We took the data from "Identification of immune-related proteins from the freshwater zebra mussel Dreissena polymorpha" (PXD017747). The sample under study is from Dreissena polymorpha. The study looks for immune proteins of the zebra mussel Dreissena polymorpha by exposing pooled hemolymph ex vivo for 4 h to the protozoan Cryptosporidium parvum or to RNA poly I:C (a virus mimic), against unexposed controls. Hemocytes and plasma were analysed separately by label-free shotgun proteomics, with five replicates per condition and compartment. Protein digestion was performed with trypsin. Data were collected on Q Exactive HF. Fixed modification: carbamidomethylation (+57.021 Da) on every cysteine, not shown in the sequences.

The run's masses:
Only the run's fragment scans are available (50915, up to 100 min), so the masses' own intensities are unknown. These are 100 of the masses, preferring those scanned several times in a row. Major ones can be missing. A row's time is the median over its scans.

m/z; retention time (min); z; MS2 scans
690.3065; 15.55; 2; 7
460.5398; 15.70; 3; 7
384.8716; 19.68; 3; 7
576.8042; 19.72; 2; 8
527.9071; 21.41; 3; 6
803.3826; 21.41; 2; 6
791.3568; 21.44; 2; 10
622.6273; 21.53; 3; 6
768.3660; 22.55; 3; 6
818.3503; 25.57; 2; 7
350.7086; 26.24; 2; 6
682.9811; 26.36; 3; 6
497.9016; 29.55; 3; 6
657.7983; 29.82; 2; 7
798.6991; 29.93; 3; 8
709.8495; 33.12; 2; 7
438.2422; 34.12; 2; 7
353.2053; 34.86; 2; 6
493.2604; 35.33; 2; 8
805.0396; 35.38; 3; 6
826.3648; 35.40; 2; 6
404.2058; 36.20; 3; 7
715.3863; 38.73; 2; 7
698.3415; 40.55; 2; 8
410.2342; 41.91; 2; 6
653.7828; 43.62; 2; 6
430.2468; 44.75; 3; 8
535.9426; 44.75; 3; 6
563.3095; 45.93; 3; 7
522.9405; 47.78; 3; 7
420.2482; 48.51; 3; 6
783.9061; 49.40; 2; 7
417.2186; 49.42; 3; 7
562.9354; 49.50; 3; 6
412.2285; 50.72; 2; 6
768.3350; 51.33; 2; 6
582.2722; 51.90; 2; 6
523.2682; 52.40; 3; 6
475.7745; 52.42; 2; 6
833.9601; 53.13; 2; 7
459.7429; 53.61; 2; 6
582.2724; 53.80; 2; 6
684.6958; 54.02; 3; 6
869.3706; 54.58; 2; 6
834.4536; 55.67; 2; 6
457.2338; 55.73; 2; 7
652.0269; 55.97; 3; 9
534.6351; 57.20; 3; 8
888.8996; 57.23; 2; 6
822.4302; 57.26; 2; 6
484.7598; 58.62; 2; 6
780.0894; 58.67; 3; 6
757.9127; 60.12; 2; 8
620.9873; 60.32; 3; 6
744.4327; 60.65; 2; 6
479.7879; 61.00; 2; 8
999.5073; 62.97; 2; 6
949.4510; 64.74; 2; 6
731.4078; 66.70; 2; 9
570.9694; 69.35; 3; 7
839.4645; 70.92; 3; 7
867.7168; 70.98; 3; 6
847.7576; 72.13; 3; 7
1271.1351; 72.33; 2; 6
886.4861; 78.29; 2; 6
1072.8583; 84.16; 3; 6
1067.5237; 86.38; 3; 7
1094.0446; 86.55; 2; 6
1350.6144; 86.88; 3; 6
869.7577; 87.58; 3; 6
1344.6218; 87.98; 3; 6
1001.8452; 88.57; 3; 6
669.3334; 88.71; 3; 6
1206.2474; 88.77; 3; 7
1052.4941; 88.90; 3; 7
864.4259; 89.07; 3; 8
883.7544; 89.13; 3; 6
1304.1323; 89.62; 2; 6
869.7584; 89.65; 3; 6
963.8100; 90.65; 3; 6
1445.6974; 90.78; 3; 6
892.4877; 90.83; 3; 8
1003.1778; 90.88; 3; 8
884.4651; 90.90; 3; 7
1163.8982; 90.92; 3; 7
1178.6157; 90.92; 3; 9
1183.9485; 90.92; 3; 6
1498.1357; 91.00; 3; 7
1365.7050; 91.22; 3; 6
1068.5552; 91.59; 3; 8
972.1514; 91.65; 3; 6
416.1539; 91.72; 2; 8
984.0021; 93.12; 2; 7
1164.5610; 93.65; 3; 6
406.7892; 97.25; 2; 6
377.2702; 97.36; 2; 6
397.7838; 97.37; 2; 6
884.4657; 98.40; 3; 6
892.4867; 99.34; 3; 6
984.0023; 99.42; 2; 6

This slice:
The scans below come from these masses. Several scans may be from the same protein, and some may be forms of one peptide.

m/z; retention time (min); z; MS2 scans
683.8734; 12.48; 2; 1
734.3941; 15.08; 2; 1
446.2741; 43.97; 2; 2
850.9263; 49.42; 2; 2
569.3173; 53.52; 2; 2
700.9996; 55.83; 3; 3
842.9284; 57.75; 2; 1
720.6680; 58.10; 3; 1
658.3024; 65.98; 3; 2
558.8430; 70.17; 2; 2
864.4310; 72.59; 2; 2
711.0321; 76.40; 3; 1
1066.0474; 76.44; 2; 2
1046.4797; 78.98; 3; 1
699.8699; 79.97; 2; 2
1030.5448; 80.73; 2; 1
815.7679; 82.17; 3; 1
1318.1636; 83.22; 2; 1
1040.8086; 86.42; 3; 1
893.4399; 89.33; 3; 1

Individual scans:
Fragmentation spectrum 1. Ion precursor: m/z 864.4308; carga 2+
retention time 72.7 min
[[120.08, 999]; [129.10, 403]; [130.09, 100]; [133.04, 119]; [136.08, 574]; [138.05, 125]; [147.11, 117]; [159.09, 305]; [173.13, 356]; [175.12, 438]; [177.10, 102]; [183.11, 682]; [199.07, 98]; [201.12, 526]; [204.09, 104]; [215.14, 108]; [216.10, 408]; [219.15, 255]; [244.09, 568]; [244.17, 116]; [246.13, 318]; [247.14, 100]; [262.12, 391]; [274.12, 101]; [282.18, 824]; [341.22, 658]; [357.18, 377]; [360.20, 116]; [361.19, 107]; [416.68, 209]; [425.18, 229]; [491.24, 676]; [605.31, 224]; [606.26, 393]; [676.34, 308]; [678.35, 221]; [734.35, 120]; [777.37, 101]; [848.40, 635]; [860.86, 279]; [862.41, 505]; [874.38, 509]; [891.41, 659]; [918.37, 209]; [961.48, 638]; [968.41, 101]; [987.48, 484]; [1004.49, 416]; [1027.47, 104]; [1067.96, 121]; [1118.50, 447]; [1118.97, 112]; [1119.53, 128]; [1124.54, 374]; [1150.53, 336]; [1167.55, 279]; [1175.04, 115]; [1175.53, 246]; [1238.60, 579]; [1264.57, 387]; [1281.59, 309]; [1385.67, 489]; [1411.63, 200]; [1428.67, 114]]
Peak annotations: y1 +R = 175.12, y3 +NA = 360.20, y4 +M = 491.24, y5 +D = 606.26, y6 +K(+43.01) = 777.37, y7 +N = 891.41, y8 +I = 1004.49, y9 +Y = 1167.55, y10 +N = 1281.59, y11 +F = 1428.67, b2 +VT = 201.12, y7-NH3 = 874.38, y8-NH3 = 987.48, y9-NH3 = 1150.53, y10-NH3 = 1264.57, y11-NH3 = 1411.63, b2-H2O = 183.11, b3-H2O = 282.18, a2 = 173.13, int. VF-CO = 219.15, int. VF = 247.14, int. FN = 262.12, int. VFN = 361.19, int. FNY = 425.18, imm(F) = 120.08, imm(Y) = 136.08
Putative IDs:
* VTVFNYINK(+43.01)DMNAR	90%

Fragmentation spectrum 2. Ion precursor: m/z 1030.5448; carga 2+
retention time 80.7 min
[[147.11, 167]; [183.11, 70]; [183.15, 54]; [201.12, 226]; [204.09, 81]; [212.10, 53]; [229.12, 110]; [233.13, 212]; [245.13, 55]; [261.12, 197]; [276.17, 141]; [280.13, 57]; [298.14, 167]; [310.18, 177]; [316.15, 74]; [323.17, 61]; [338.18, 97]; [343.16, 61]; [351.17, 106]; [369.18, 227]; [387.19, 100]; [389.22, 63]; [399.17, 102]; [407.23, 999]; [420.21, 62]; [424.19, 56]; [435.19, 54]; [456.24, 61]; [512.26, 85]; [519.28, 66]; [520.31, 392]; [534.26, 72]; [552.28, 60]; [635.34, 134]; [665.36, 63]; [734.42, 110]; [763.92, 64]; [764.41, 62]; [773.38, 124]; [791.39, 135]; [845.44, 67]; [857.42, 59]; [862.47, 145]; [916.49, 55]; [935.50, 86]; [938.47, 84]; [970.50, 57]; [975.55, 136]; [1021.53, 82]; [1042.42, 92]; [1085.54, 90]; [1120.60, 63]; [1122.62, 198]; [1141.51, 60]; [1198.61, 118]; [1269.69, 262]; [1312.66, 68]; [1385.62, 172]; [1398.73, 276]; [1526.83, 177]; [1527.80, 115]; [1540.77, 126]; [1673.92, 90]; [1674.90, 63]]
Peak annotations: y1 +K = 147.11, y2 +Y = 310.18, y3 +P = 407.23, y4 +L = 520.31, y5 +D = 635.34, y6 +V = 734.42, y7 +Q = 862.47, y8 +I = 975.55, y9 +F = 1122.62, y10 +F = 1269.69, y11 +E = 1398.73, y12 +K = 1526.83, y12++ = 763.92, y13 +F = 1673.92, y15++ +SA = 916.49, b2 +EV = 229.12, b3 +S = 316.15, b4 +A = 387.19, b5 +F = 534.26, b7 +KE = 791.39, b8 +F = 938.47, b9 +F = 1085.54, b10 +I = 1198.61, b13 +QVD = 1540.77, y3-H2O = 389.22, y7-NH3 = 845.44, b3-H2O = 298.14, b4-H2O = 369.18, b7-H2O = 773.38, a2 = 201.12, precursor-H2O++ = 1021.53, int. PY-CO = 233.13, int. PY = 261.12, int. FK = 276.17, int. QVD = 343.16, int. EFF = 424.19, int. IQVD = 456.24, int. FKEF = 552.28
Putative IDs:
* EVSAFKEFFIQVDLPYK	99%

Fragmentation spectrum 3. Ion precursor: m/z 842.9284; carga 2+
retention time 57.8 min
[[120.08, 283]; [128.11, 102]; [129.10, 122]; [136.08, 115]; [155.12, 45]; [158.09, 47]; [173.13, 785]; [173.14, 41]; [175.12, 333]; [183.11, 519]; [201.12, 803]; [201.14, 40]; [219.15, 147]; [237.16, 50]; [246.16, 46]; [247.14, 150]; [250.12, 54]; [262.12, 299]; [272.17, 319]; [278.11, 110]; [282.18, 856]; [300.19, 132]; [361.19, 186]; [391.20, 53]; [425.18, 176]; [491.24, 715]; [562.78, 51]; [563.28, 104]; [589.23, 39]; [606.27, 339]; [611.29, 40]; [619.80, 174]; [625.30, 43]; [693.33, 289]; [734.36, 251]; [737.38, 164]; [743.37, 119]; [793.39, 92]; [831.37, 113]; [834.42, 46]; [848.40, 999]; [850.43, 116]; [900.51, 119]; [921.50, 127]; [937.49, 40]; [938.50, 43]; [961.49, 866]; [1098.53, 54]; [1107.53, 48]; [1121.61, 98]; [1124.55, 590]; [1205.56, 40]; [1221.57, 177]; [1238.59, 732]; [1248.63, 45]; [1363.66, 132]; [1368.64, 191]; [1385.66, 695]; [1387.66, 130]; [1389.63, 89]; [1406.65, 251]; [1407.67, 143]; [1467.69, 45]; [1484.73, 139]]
Compared with scan 1, this peptide measures about 43.00 Da lighter. The peaks in common include scan 1's b2, y1, y4 and y5. Moved by the same mass: scan 1's y6 to 734.36, y7 to 848.40, y8 to 961.49, y9 to 1124.55, y10 to 1238.59.
Peak annotations: y1 +R = 175.12, y2 +A = 246.16, y4 +MN = 491.24, y5 +D = 606.27, y6 +K = 734.36, y7 +N = 848.40, y8 +I = 961.49, y9 +Y = 1124.55, y9++ = 562.78, y10 +N = 1238.59, y10++ = 619.80, y11 +F = 1385.66, y11++ = 693.33, y12 +V = 1484.73, y13++ +T = 793.39, b2 +VT = 201.12, b3 +V = 300.19, y1-NH3 = 158.09, y5-NH3 = 589.23, y7-NH3 = 831.37, y9-NH3 = 1107.53, y10-NH3 = 1221.57, y10-NH3++ = 611.29, y11-NH3 = 1368.64, b2-H2O = 183.11, b3-H2O = 282.18, a2 = 173.13, precursor-NH3++ = 834.42, int. VF-CO = 219.15, int. VF = 247.14, int. NY-CO = 250.12, int. FN = 262.12, int. NY = 278.11, int. VFN = 361.19, int. NYI = 391.20, int. FNY = 425.18, imm(F) = 120.08, imm(Y) = 136.08
Putative IDs:
* VTVFNYINKDMNAR	99%

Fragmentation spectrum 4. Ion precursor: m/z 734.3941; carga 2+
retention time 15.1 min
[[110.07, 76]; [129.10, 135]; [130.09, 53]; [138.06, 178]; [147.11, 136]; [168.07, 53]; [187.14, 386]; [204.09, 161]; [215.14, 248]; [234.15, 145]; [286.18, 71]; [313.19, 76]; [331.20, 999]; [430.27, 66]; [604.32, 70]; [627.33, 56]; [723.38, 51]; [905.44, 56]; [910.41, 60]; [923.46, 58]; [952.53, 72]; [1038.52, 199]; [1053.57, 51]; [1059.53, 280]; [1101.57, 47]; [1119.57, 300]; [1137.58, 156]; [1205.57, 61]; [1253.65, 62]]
Peak annotations: y1 +K = 147.11, y2 +S = 234.15, y3 +P = 331.20, y4 +V = 430.27, y8 = 952.53, y9 +T = 1053.57, y11 +AE = 1253.65, y11++ = 627.33, b2 +TL = 215.14, b3 +A = 286.18, b9 = 1038.52, b10 +V = 1137.58, y1-H2O = 129.10, y1-NH3 = 130.09, y3-H2O = 313.19, b10-H2O = 1119.57, a2 = 187.14, imm(H) = 110.07
Putative IDs:
* TLAETHQEKVPSK	99%

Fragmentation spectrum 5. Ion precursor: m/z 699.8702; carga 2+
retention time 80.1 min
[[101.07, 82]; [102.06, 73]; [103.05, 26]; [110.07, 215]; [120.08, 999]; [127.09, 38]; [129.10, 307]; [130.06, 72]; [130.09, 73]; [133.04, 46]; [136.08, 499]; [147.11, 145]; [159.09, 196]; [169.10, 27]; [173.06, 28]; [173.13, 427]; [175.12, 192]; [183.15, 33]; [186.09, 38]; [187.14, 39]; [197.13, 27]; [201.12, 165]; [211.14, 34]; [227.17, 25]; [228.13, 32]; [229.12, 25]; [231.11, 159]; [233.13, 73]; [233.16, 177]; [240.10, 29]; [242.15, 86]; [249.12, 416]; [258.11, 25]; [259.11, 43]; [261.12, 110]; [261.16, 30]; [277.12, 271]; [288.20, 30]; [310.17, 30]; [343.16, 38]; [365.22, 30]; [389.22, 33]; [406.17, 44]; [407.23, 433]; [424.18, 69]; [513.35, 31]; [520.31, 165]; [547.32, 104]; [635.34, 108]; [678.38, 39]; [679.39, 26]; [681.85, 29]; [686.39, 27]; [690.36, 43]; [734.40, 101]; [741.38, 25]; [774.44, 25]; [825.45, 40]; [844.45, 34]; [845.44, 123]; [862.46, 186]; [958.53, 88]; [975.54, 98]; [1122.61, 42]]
Compared with scan 2, the neutral mass is about 661.35 Da lighter. The peaks in common include that scan's y2, y3, y4, y5, y6, y7, y8 and y9. Moved by the same mass: that scan's b8 to 277.12 (b2 here), b9 to 424.18 (b3 here).
Peak annotations: y1 +K = 147.11, y2 +Y = 310.17, y3 +P = 407.23, y4 +L = 520.31, y5 +D = 635.34, y6 +V = 734.40, y7 +Q = 862.46, y8 +I = 975.54, y9 +F = 1122.61, b2 +EF = 277.12, b3 +F = 424.18, y1-H2O = 129.10, y1-NH3 = 130.09, y3-H2O = 389.22, y7-H2O = 844.45, y7-NH3 = 845.44, b2-H2O = 259.11, b3-H2O = 406.17, a1 = 102.06, a2 = 249.12, int. LP-CO = 183.15, int. DL-CO = 201.12, int. LP = 211.14, int. QV = 228.13, int. DL = 229.12, int. PY-CO = 233.13, int. FI-CO = 233.16, int. IQ = 242.15, int. PY = 261.12, int. FI = 261.16, int. QVD = 343.16, imm(Q) = 101.07, imm(F) = 120.08, imm(Y) = 136.08
Putative IDs:
* EFFIQVDLPYK	99%

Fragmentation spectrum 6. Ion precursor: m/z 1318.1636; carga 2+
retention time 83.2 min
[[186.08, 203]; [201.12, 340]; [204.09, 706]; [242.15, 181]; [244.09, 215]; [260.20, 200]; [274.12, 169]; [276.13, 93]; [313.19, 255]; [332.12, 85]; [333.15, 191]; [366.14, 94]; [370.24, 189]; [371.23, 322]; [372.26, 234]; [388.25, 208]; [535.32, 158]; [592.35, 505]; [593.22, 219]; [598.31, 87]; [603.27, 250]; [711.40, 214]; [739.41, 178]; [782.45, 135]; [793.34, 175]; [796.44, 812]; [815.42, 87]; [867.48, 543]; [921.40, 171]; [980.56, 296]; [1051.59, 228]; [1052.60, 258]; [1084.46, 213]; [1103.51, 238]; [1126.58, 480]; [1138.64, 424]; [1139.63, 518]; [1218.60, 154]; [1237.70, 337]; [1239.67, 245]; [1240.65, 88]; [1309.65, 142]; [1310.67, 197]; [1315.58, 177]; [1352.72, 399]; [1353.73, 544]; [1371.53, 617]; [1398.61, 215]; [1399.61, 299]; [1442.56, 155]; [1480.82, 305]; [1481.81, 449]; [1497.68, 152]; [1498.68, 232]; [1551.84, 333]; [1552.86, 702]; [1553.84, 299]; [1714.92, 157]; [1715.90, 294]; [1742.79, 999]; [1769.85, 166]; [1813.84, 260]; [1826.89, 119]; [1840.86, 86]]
Peak annotations: y2 +LK = 260.20, y3 +Q = 388.25, y4 +F = 535.32, y5 +G = 592.35, y6 +F = 739.41, y7 +G = 796.44, y8 +A = 867.48, y9 +L = 980.56, y10 +A = 1051.59, y11 +S = 1138.64, y12 +V = 1237.70, y13 +D = 1352.72, y14 +K = 1480.82, y15 +A = 1551.84, y16 +Y = 1714.92, b2 +SI = 201.12, b7 = 793.34, b8 +Q = 921.40, b9 +Y = 1084.46, b12 +AKD = 1398.61, b13 +V = 1497.68, y3-H2O = 370.24, y3-NH3 = 371.23, precursor-NH3++ = 1309.65, int. LAG = 242.15, int. AGF = 276.13, int. ALAG = 313.19, int. GFQ = 333.15, y10 13C = 1052.60, y13 13C = 1353.73, b12 13C = 1399.61, b13 13C = 1498.68
Putative IDs:
* SIFSDQDQYAKDVSALAGFGFQLK	90%

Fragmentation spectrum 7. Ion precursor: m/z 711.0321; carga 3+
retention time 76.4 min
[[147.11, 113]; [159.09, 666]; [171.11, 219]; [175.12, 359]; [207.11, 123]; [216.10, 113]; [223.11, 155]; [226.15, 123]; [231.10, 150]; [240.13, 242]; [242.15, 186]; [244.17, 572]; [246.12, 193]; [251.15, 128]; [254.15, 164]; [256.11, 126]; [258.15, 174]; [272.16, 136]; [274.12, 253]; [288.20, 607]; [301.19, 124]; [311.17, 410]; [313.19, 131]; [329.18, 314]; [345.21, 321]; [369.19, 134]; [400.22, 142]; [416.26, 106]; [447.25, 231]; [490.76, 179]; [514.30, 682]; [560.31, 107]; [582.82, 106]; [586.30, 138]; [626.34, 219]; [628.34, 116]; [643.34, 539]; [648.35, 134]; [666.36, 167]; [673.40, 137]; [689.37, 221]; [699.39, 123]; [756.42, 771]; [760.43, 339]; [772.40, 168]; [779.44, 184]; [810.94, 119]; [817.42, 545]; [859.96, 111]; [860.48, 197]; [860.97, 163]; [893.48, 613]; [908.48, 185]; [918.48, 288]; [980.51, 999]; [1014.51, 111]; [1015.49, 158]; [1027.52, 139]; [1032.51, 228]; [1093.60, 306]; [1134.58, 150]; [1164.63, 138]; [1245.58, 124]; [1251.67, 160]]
Peak annotations: y1 +K = 147.11, y2 +P = 244.17, y3 +T = 345.21, y6 +CIA = 689.37, y8 +GA = 817.42, y9 +T = 918.48, y10 +N = 1032.51, b2 +WS = 274.12, b5 +IQA = 586.30, b6 +I = 699.39, y2-H2O = 226.15, y10-H2O = 1014.51, y10-NH3 = 1015.49, y12-NH3 = 1245.58, b2-H2O = 256.11, b3-H2O = 369.19, a2 = 246.12, int. AIG = 242.15, int. GIT-H2O = 254.15, int. GIT = 272.16, int. SIQ-H2O = 311.17, int. IQA = 313.19, int. SIQ = 329.18, int. SIQA = 400.22, imm(W) = 159.09
Putative IDs:
* WSIQAIGITENTGACIATPK	50%
* WSLQAIGITENTGACIATPK	50%

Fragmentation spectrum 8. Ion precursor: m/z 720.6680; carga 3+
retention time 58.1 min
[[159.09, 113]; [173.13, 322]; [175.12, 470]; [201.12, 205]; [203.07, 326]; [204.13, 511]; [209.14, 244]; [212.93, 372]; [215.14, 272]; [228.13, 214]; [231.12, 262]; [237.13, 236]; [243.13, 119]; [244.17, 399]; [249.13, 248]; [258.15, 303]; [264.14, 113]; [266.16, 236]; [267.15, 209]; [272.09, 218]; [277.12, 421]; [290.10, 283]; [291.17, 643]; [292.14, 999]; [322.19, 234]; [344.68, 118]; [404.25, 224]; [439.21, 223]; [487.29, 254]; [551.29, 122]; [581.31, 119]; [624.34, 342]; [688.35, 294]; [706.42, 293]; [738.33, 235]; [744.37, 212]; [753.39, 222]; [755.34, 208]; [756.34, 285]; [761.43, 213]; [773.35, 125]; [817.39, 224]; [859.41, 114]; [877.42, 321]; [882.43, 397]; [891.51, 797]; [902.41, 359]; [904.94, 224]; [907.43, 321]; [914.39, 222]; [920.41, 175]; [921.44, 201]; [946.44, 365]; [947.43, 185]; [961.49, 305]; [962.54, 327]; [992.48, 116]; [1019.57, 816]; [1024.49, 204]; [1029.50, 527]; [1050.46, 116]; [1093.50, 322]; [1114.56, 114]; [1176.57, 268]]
Peak annotations: y2 +GK = 204.13, y3 +S = 291.17, y4 +I = 404.25, y5 +M(+15.99) = 551.29, y6 +H = 688.35, y6++ = 344.68, y7 +E = 817.39, y8 +E = 946.44, y9 +F = 1093.50, b6 = 773.35, b7 +F = 920.41, y5-CH4SO = 487.29, y6-CH4SO = 624.34, y7-CH4SO = 753.39, y8-CH4SO = 882.43, y9-CH4SO = 1029.50, y10-CH4SO = 1176.57, b2-NH3 = 292.14, b3-NH3 = 439.21, b6-H2O = 755.34, b6-NH3 = 756.34, b7-H2O = 902.41, b8-NH3 = 1050.46, int. ISG = 258.15
Putative IDs:
* (+43.01)-KHFETSFFFEEHM(+15.99)ISGK	65%
* K(+43.01)HFETSFFFEEHM(+15.99)ISGK	20%

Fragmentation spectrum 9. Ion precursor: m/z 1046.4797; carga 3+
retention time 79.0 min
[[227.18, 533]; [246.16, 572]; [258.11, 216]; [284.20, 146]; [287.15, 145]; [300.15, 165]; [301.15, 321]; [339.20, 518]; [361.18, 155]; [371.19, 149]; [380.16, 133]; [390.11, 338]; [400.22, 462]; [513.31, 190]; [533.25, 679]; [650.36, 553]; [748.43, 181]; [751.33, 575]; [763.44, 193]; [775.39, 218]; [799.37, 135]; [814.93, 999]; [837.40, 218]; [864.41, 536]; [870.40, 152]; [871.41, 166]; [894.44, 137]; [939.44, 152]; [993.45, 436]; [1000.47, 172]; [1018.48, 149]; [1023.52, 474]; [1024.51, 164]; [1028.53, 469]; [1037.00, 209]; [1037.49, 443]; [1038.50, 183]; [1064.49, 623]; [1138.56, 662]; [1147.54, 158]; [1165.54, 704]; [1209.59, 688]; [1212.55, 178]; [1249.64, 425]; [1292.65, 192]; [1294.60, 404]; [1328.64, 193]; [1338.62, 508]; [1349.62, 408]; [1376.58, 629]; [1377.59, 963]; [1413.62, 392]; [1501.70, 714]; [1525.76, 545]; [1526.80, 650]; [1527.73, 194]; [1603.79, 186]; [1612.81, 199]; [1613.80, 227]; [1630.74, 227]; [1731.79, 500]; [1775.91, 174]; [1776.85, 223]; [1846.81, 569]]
Peak annotations: y2 +AR = 246.16, y3 +D = 361.18, y7 = 751.33, y8 +L = 864.41, y9 +E = 993.45, y10 +A = 1064.49, y13 +TM(+15.99)T = 1413.62, b8 = 871.41, b9 +F = 1018.48, b10 +F = 1165.54, b11 +E = 1294.60, y13-CH4SO = 1349.62, b9-H2O = 1000.47, b10-H2O = 1147.54
Putative IDs:
* VPSKCPMAFFEACVVTM(+15.99)TAELSTSDDAR as its M+1 isotope	90%

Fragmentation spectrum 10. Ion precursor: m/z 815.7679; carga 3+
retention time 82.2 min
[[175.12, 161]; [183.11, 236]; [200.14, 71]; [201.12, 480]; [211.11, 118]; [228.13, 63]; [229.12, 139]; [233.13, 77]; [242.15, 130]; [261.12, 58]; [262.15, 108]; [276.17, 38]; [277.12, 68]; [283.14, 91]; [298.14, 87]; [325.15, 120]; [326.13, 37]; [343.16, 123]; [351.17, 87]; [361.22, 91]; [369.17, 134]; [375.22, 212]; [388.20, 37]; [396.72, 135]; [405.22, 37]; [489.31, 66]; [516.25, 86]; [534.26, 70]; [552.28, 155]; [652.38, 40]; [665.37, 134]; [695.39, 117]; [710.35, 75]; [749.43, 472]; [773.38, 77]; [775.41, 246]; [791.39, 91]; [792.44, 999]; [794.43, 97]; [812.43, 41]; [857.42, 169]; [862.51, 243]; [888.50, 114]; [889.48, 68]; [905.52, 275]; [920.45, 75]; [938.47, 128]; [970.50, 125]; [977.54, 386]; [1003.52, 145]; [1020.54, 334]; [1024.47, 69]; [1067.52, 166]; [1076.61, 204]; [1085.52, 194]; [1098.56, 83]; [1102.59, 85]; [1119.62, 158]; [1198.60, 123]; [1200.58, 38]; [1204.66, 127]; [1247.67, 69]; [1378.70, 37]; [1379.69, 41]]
Compared with scan 2, this peptide measures about 385.21 Da heavier. Shared peaks include scan 2's b2, b5, b7, b8, b9 and b10. Shifted by that mass: that scan's y2 to 695.39 (y5 here), y3 to 792.44 (y6 here), y4 to 905.52 (y7 here), y5 to 1020.54 (y8 here), y6 to 1119.62 (y9 here).
Peak annotations: y1 +R = 175.12, y2 +S = 262.15, y3 +V = 361.22, y5 +YK(+43.01) = 695.39, y6 +P = 792.44, y6++ = 396.72, y7 +L = 905.52, y8 +D = 1020.54, y9 +V = 1119.62, y10 +Q = 1247.67, b2 +EV = 229.12, b5 +SAF = 534.26, b7 +KE = 791.39, b8 +F = 938.47, b9 +F = 1085.52, b10 +I = 1198.60, y6-NH3 = 775.41, y6-NH3++ = 388.20, y7-NH3 = 888.50, y8-NH3 = 1003.52, y9-NH3 = 1102.59, b2-H2O = 211.11, b3-H2O = 298.14, b4-H2O = 369.17, b5-H2O = 516.25, b7-H2O = 773.38, b8-H2O = 920.45, b9-H2O = 1067.52, a2 = 201.12, int. QV-CO = 200.14, int. QV = 228.13, int. PY-CO = 233.13, int. IQ = 242.15, int. PY = 261.12, int. FK = 276.17, int. EF = 277.12, int. QVD = 343.16, int. FKE = 405.22, int. FKEF = 552.28
Putative IDs:
* EVSAFKEFFIQVDLPYK(+43.01)VSR	85%

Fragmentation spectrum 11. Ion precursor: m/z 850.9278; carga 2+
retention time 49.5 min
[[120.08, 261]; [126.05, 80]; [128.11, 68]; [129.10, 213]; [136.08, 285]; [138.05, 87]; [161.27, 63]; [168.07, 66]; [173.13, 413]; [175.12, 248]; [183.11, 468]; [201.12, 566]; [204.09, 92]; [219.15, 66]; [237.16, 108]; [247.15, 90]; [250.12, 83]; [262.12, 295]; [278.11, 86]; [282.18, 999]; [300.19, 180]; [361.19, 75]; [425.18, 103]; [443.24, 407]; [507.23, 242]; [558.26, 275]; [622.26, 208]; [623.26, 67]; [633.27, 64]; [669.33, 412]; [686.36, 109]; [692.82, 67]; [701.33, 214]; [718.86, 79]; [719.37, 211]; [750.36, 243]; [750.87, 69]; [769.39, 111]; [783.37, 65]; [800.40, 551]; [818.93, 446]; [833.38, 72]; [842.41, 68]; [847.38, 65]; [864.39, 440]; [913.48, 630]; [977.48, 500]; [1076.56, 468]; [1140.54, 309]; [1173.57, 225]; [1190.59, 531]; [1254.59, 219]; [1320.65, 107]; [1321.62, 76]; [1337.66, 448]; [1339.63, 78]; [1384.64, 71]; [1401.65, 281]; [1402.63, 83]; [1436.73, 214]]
Relative to scan 3, this peptide measures about 16.00 Da heavier. The peaks in common include that scan's b2, b3 and y1. Moved by the same mass: that scan's y4 to 507.23, y5 to 622.26, y6 to 750.36, y7 to 864.39, y8 to 977.48.
Peak annotations: y1 +R = 175.12, y4 +M(+15.99)NA = 507.23, y5 +D = 622.26, y6 +K = 750.36, y7 +N = 864.39, y8 +I = 977.48, y9 +Y = 1140.54, y10 +N = 1254.59, y11 +F = 1401.65, y11++ = 701.33, y12++ +V = 750.87, b2 +VT = 201.12, b3 +V = 300.19, y4-CH4SO = 443.24, y5-CH4SO = 558.26, y6-CH4SO = 686.36, y7-CH4SO = 800.40, y7-NH3 = 847.38, y8-CH4SO = 913.48, y10-CH4SO = 1190.59, y11-CH4SO = 1337.66, y11-NH3 = 1384.64, y11-CH4SO++ = 669.33, y11-NH3++ = 692.82, y12-CH4SO = 1436.73, y12-CH4SO++ = 718.86, b2-H2O = 183.11, b3-H2O = 282.18, a2 = 173.13, precursor-NH3++ = 842.41, int. VF-CO = 219.15, int. VF = 247.15, int. NY-CO = 250.12, int. FN = 262.12, int. NY = 278.11, int. VFN = 361.19, int. FNY = 425.18, imm(F) = 120.08, imm(Y) = 136.08
Putative IDs:
* VTVFNYINKDM(+15.99)NAR	99%

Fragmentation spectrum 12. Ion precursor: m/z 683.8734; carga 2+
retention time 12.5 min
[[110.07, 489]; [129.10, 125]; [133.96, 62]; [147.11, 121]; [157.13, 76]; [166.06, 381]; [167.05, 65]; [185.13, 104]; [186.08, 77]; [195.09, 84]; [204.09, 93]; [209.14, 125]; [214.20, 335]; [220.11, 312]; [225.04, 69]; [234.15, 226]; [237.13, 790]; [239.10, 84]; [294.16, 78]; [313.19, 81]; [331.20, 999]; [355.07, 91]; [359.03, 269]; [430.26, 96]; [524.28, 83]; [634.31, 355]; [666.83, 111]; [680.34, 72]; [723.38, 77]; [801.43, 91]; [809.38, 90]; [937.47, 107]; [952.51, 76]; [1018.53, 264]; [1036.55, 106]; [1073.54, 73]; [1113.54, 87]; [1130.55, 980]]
Against scan 4, the neutral mass is about 101.04 Da lighter. Recurring here: scan 4's y1, y2, y3, y4 and y8. Moved by the same mass: scan 4's b3 to 185.13 (b2 here), b9 to 937.47 (b8 here), b10 to 1036.55 (b9 here).
Peak annotations: y1 +K = 147.11, y2 +S = 234.15, y3 +P = 331.20, y4 +V = 430.26, y8 = 952.51, b2 +LA = 185.13, b6 = 680.34, b7 +E = 809.38, b8 +K = 937.47, b9 +V = 1036.55, y1-H2O = 129.10, y3-H2O = 313.19, b9-H2O = 1018.53, a2 = 157.13, imm(H) = 110.07
Putative IDs:
* LAETHQEKVPSK	99%

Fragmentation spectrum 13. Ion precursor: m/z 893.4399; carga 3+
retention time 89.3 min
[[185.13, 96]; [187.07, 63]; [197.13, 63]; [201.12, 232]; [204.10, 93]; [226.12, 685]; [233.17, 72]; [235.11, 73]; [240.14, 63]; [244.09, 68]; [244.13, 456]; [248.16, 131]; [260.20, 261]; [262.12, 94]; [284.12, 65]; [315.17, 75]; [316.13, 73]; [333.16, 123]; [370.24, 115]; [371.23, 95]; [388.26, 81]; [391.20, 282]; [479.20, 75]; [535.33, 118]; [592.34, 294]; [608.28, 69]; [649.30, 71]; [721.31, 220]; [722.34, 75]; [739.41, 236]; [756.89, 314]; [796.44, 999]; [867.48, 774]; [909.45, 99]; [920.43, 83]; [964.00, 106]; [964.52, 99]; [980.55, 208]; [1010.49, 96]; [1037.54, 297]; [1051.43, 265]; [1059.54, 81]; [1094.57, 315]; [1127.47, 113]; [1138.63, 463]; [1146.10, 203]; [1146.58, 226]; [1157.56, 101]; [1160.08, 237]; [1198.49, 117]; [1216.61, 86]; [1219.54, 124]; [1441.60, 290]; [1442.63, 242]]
Against scan 6, the neutral mass is about 42.99 Da heavier. Recurring here: that scan's y3, y4, y5, y6, y7, y8, y9 and y11. Shifted by that mass: that scan's b9 to 1127.47, b12 to 1441.60.
Peak annotations: y2 +LK = 260.20, y3 +Q = 388.26, y4 +F = 535.33, y5 +G = 592.34, y6 +F = 739.41, y7 +G = 796.44, y8 +A = 867.48, y9 +L = 980.55, y11 +SA = 1138.63, b2 +(+43.01)-SI = 244.13, b3 +F = 391.20, b6 +SDQ = 721.31, b9 +DQY = 1127.47, b10 +A = 1198.49, b12 +KD = 1441.60, y3-H2O = 370.24, y3-NH3 = 371.23, b2-H2O = 226.12, int. AL = 185.13, int. FS = 235.11, int. GFG = 262.12, int. AKD = 315.17, int. GFQ = 333.16
Putative IDs:
* (+43.01)-SIFSDQDQYAKDVSALAGFGFQLK	90%

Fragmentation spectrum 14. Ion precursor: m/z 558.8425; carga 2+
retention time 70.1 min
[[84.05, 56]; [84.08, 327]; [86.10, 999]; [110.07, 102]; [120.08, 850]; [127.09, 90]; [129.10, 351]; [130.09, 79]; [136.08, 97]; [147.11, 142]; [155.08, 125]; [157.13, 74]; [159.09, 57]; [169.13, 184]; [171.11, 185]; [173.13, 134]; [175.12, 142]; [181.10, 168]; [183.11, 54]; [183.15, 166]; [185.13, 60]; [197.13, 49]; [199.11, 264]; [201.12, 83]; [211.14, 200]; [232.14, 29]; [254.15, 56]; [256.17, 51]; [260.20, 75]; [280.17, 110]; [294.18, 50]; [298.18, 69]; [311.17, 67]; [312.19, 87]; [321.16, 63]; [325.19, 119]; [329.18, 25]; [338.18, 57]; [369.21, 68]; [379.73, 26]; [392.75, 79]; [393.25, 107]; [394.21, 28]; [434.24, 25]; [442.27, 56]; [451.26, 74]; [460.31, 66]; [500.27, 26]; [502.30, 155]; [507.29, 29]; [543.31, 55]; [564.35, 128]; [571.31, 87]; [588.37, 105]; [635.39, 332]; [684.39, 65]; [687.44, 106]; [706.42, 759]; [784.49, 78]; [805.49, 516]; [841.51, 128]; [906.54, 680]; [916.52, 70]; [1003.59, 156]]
Peak annotations: y1 +R = 175.12, y2 +Y = 338.18, y3 +I = 451.26, y4 +I = 564.35, y5 +A = 635.39, y6 +A = 706.42, y7 +V = 805.49, y8 +T = 906.54, y9 +P = 1003.59, y9++ = 502.30, b2 +LP = 211.14, b3 +T = 312.19, y2-NH3 = 321.16, y3-NH3 = 434.24, b3-H2O = 294.18, b4-H2O = 393.25, a2 = 183.15, int. VA = 171.11, int. TV-CO = 173.13, int. PT-H2O = 181.10, int. TV-H2O = 183.11, int. PT = 199.11, int. TV = 201.12, int. AAI = 256.17, int. PTV-H2O = 280.17, int. PTV = 298.18, int. PTVA = 369.21, imm(L/I) = 86.10, imm(Y) = 136.08
Putative IDs:
* LPTVAAIIYR	99%
Further peaks fit a co-eluting peptide: IAKEEIFGPVQSILK, charge 3, m/z 557.99; its peaks: y1 = 147.11, b2 = 185.13, y2 = 260.20, b4 = 442.27, y4 = 460.31, b5 = 571.31, y5 = 588.37, b6 = 684.39, y6 = 687.44, y7 = 784.49, y8 = 841.51

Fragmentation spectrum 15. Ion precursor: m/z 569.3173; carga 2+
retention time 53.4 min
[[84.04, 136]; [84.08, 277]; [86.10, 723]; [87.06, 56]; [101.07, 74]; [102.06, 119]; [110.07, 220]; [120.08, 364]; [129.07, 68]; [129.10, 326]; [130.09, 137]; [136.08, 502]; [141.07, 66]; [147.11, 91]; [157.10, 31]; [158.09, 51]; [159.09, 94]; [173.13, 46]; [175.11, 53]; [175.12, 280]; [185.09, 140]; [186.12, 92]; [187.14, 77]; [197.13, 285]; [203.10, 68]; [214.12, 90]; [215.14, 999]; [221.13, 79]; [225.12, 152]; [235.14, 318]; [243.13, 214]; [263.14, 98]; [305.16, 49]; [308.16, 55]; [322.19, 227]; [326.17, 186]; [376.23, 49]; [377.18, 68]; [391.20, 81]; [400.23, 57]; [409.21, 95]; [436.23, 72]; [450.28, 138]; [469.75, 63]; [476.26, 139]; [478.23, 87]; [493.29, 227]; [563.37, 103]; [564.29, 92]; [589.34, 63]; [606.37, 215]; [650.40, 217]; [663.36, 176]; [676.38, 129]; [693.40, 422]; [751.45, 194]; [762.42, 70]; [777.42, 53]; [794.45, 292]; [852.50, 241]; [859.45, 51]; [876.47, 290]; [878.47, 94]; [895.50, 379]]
Peak annotations: y1 +R = 175.12, y2 +F = 322.19, y3 +K(+43.01) = 493.29, y4 +I = 606.37, y5 +S = 693.40, y6 +T = 794.45, y7 +T = 895.50, b2 +EL = 243.13, y1-NH3 = 158.09, y2-NH3 = 305.16, y3-NH3 = 476.26, y4-NH3 = 589.34, y5-NH3 = 676.38, y6-NH3 = 777.42, y7-NH3 = 878.47, b2-H2O = 225.12, b3-H2O = 326.17, a1 = 102.06, a2 = 215.14, int. TT-H2O = 185.09, int. TT = 203.10, imm(E-H2O) = 84.04, imm(L/I) = 86.10, imm(F) = 120.08
Putative IDs:
* ELTTSIK(+43.01)FR	90%

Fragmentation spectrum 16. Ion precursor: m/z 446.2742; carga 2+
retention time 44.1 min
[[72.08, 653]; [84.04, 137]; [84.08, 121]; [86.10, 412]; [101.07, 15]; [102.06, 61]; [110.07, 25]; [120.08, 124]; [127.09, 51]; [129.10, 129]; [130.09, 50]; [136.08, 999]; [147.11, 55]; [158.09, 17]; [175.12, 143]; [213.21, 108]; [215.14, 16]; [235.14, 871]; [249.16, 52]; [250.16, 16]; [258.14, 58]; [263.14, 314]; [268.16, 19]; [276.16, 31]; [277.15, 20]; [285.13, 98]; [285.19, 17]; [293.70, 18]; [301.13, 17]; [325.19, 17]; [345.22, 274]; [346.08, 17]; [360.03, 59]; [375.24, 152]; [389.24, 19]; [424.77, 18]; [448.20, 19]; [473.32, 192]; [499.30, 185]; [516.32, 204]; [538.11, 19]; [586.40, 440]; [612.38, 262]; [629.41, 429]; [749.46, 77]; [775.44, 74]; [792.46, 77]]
Peak annotations: y1 +R = 175.12, y3 +GI = 345.22, y4 +K(+43.01) = 516.32, y5 +L = 629.41, y6 +Y = 792.46, b2 +VY = 263.14, y1-NH3 = 158.09, y4-NH3 = 499.30, y5-NH3 = 612.38, y6-NH3 = 775.44, a2 = 235.14, int. YL-CO = 249.16, int. YL = 277.15, int. LK(+43.01) = 285.19, imm(V) = 72.08, imm(L/I) = 86.10, imm(Y) = 136.08
Putative IDs:
* VYLK(+43.01)GIR	90%

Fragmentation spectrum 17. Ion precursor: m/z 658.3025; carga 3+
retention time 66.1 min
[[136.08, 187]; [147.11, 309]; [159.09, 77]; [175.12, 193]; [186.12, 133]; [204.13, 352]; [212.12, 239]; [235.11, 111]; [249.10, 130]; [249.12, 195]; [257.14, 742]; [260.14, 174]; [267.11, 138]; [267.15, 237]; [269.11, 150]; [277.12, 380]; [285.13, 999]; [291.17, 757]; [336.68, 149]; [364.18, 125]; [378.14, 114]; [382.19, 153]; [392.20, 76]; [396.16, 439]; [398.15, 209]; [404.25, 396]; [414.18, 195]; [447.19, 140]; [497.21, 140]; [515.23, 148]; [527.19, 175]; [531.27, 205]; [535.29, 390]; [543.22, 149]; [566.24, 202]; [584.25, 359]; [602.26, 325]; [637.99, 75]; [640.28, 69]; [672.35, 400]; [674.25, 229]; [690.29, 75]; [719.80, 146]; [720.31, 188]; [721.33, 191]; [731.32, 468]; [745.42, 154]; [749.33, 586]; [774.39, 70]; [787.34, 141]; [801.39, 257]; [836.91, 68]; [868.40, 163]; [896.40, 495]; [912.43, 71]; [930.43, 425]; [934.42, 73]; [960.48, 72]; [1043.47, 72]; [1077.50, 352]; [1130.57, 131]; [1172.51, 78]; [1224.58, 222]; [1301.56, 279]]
Peak annotations: y1 +K = 147.11, y2 +G = 204.13, y3 +S = 291.17, y4 +I = 404.25, y5 +M = 535.29, y6 +H = 672.35, y6++ = 336.68, y7 +E = 801.39, y8 +E = 930.43, y9 +F = 1077.50, y10 +F = 1224.58, b2 +HF = 285.13, b3 +E = 414.18, b4 +T = 515.23, b5 +S = 602.26, b6 +F = 749.33, b7 +F = 896.40, b8 +F = 1043.47, b9 +E = 1172.51, b10 +E = 1301.56, b11++ +H = 719.80, y2-H2O = 186.12, y7-H2O++ = 392.20, y8-H2O = 912.43, y12-NH3++ = 721.33, b3-H2O = 396.16, b4-H2O = 497.21, b5-H2O = 584.25, b6-H2O = 731.32, a2 = 257.14, a7 = 868.40, int. SF = 235.11, int. EH-H2O = 249.10, int. FE-CO = 249.12, int. EH = 267.11, int. HM = 269.11, int. FE = 277.12, int. HMI = 382.19, int. EHM = 398.15, int. EEHM = 527.19, int. FEEH = 543.22, b11++ 13C = 720.31
Putative IDs:
* HFETSFFFEEHMISGK	99%

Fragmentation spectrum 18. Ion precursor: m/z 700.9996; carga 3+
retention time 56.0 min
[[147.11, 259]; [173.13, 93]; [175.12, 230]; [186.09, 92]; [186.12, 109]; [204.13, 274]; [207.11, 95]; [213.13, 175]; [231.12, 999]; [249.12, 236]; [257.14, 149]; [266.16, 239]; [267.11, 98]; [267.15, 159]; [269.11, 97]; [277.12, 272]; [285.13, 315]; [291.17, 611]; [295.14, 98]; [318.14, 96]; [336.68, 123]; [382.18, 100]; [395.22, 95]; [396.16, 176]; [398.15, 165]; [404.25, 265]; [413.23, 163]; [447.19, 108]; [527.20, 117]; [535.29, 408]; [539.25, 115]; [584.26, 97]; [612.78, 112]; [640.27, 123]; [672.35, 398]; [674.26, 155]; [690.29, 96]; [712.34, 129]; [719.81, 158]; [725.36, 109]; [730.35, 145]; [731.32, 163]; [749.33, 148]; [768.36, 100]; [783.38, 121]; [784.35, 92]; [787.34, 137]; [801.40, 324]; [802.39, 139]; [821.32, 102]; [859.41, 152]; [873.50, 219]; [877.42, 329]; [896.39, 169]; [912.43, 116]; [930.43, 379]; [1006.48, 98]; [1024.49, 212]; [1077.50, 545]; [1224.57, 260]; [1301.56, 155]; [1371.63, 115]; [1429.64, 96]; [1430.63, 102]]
Compared with scan 17, this peptide measures about 128.09 Da heavier. The peaks in common include scan 17's y4, y5, y6, y6++, y7, y8, y9 and y10. Shifted by that mass: scan 17's b2 to 413.23 (b3 here), b5 to 730.35 (b6 here), b6 to 877.42 (b7 here), b7 to 1024.49 (b8 here), b10 to 1429.64 (b11 here).
Peak annotations: y1 +K = 147.11, y2 +G = 204.13, y3 +S = 291.17, y4 +I = 404.25, y5 +M = 535.29, y6 +H = 672.35, y6++ = 336.68, y7 +E = 801.40, y8 +E = 930.43, y9 +F = 1077.50, y9++ = 539.25, y10 +F = 1224.57, y10++ = 612.78, y11 +F = 1371.63, b2 +KH = 266.16, b3 +F = 413.23, b6 +ETS = 730.35, b7 +F = 877.42, b8 +F = 1024.49, b11 +FEE = 1429.64, y2-H2O = 186.12, y7-H2O = 783.38, y8-H2O = 912.43, b3-H2O = 395.22, b6-H2O = 712.34, b7-H2O = 859.41, b8-H2O = 1006.48, int. FE-CO = 249.12, int. HF-CO = 257.14, int. EH = 267.11, int. FF-CO = 267.15, int. HM = 269.11, int. FE = 277.12, int. HF = 285.13, int. FF = 295.14, int. EHM = 398.15
Putative IDs:
* KHFETSFFFEEHMISGK	99%

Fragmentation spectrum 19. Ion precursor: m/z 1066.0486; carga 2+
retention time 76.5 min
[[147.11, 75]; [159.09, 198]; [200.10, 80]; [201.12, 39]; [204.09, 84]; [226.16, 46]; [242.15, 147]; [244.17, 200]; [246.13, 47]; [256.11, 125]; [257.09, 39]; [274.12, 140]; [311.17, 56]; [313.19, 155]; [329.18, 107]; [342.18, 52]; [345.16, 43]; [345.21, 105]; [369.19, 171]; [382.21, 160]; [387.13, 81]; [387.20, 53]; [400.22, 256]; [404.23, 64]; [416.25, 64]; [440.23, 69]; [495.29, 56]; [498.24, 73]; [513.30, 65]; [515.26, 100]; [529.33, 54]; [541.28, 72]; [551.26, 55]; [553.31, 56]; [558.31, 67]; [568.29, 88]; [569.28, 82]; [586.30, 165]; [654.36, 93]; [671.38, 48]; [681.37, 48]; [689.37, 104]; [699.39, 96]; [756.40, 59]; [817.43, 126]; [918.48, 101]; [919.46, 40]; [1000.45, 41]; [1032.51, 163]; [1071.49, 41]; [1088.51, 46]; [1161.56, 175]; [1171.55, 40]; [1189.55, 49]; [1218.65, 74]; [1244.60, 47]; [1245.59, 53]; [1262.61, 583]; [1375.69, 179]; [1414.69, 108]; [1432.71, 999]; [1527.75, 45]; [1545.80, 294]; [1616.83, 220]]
Peak annotations: y1 +K = 147.11, y2 +P = 244.17, y3 +T = 345.21, y4 +A = 416.25, y5 +I = 529.33, y6 +C = 689.37, y8 +GA = 817.43, y9 +T = 918.48, y10 +N = 1032.51, y11 +E = 1161.56, y12 +T = 1262.61, y13 +I = 1375.69, y14 +G = 1432.71, y15 +I = 1545.80, y16 +A = 1616.83, b2 +WS = 274.12, b3 +I = 387.20, b4 +Q = 515.26, b5 +A = 586.30, b6 +I = 699.39, b7 +G = 756.40, y2-H2O = 226.16, y12-H2O = 1244.60, y14-H2O = 1414.69, b2-H2O = 256.11, b3-H2O = 369.19, b4-NH3 = 498.24, b5-H2O = 568.29, b6-H2O = 681.37, a2 = 246.13, a5 = 558.31, int. QA = 200.10, int. SI = 201.12, int. IQ = 242.15, int. SIQ-H2O = 311.17, int. IQA = 313.19, int. SIQ = 329.18, int. SIQA = 400.22, imm(W) = 159.09, y12-H2O 13C = 1245.59
Putative IDs:
* WSIQAIGITENTGACIATPK	50%
* WSLQAIGITENTGACIATPK	50%

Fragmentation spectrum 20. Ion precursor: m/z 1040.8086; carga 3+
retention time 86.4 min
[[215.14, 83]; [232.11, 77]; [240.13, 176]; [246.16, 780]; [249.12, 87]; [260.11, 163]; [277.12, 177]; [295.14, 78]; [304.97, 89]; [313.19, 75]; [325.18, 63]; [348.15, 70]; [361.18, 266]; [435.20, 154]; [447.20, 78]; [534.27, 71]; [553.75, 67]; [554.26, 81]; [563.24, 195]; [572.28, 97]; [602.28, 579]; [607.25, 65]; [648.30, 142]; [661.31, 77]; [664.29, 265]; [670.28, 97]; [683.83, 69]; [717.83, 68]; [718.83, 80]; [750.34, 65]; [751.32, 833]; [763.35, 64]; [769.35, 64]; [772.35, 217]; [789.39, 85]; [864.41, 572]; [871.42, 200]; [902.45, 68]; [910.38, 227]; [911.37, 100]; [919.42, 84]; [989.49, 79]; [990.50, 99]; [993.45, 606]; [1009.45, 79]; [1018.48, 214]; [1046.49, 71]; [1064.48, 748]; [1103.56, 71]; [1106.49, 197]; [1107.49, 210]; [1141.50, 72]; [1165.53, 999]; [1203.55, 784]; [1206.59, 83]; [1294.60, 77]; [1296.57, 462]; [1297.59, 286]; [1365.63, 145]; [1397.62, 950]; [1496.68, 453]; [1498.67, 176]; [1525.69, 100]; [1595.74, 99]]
Peak annotations: y2 +AR = 246.16, y3 +D = 361.18, y5 +SD = 563.24, y6 +T = 664.29, y7 +S = 751.32, y8 +L = 864.41, y9 +E = 993.45, y10 +A = 1064.48, y12 +MT = 1296.57, y13 +T = 1397.62, y14 +V = 1496.68, y15 +V = 1595.74, b5 = 572.28, b8 +PMA = 871.42, b9 +F = 1018.48, b11 +FE = 1294.60, b12 +A = 1365.63, y10-H2O = 1046.49, a9 = 990.50, int. CV-CO = 232.11, int. FE-CO = 249.12, int. CV = 260.11, int. FE = 277.12, int. FF = 295.14, int. PSK = 313.19, int. FEA = 348.15, int. PMAF = 447.20
Putative IDs:
* VPSKCPMAFFEACVVTMTAELSTSDDAR	99%

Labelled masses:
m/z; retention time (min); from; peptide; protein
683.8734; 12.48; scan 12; LAETHQEKVPSK; Uncharacterized protein (A0A9D4I8P9)
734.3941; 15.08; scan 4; TLAETHQEKVPSK; Uncharacterized protein (A0A9D4I8P9)
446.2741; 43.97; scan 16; VYLK(+43.01)GIR; Uncharacterized protein (A0A9D4I8P9)
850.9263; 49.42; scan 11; VTVFNYINKDM(+15.99)NAR; Uncharacterized protein (A0A9D4I8P9)
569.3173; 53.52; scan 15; ELTTSIK(+43.01)FR; Uncharacterized protein (A0A9D4I8P9)
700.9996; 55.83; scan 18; KHFETSFFFEEHMISGK; Uncharacterized protein (A0A9D4I8P9)
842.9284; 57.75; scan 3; VTVFNYINKDMNAR; Uncharacterized protein (A0A9D4I8P9)
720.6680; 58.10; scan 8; (+43.01)-KHFETSFFFEEHM(+15.99)ISGK (site uncertain); Uncharacterized protein (A0A9D4I8P9)
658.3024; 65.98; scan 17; HFETSFFFEEHMISGK; Uncharacterized protein (A0A9D4I8P9)
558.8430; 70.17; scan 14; LPTVAAIIYR; Citrate synthase (A0A9D4NHY0)
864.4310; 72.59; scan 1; VTVFNYINK(+43.01)DMNAR; Uncharacterized protein (A0A9D4I8P9)
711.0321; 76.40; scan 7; WSIQAIGITENTGACIATPK (I or L uncertain); Uncharacterized protein (A0A9D4I8P9)
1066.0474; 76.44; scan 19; WSIQAIGITENTGACIATPK (I or L uncertain); Uncharacterized protein (A0A9D4I8P9)
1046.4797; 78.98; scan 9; VPSKCPMAFFEACVVTM(+15.99)TAELSTSDDAR as its M+1 isotope; Uncharacterized protein (A0A9D4I8P9)
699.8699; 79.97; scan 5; EFFIQVDLPYK; Uncharacterized protein (A0A9D4I8P9)
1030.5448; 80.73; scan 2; EVSAFKEFFIQVDLPYK; Uncharacterized protein (A0A9D4I8P9)
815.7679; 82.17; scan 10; EVSAFKEFFIQVDLPYK(+43.01)VSR; Uncharacterized protein (A0A9D4I8P9)
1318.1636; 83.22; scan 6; SIFSDQDQYAKDVSALAGFGFQLK; Uncharacterized protein (A0A9D4I8P9)
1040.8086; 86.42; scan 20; VPSKCPMAFFEACVVTMTAELSTSDDAR; Uncharacterized protein (A0A9D4I8P9)
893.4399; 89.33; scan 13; (+43.01)-SIFSDQDQYAKDVSALAGFGFQLK; Uncharacterized protein (A0A9D4I8P9)

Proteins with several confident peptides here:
- Scans 1, 2, 3, 4, 5, 6, 7, 8, 9, 10, 11, 12, 13, 15, 16, 17, 18, 19 and 20: 13 peptides of Uncharacterized protein (DPMN_187041, A0A9D4I8P9). These scans cover residues 709-745, 748-771, 774-799, 805-844 and 852-872 of its 896 residues.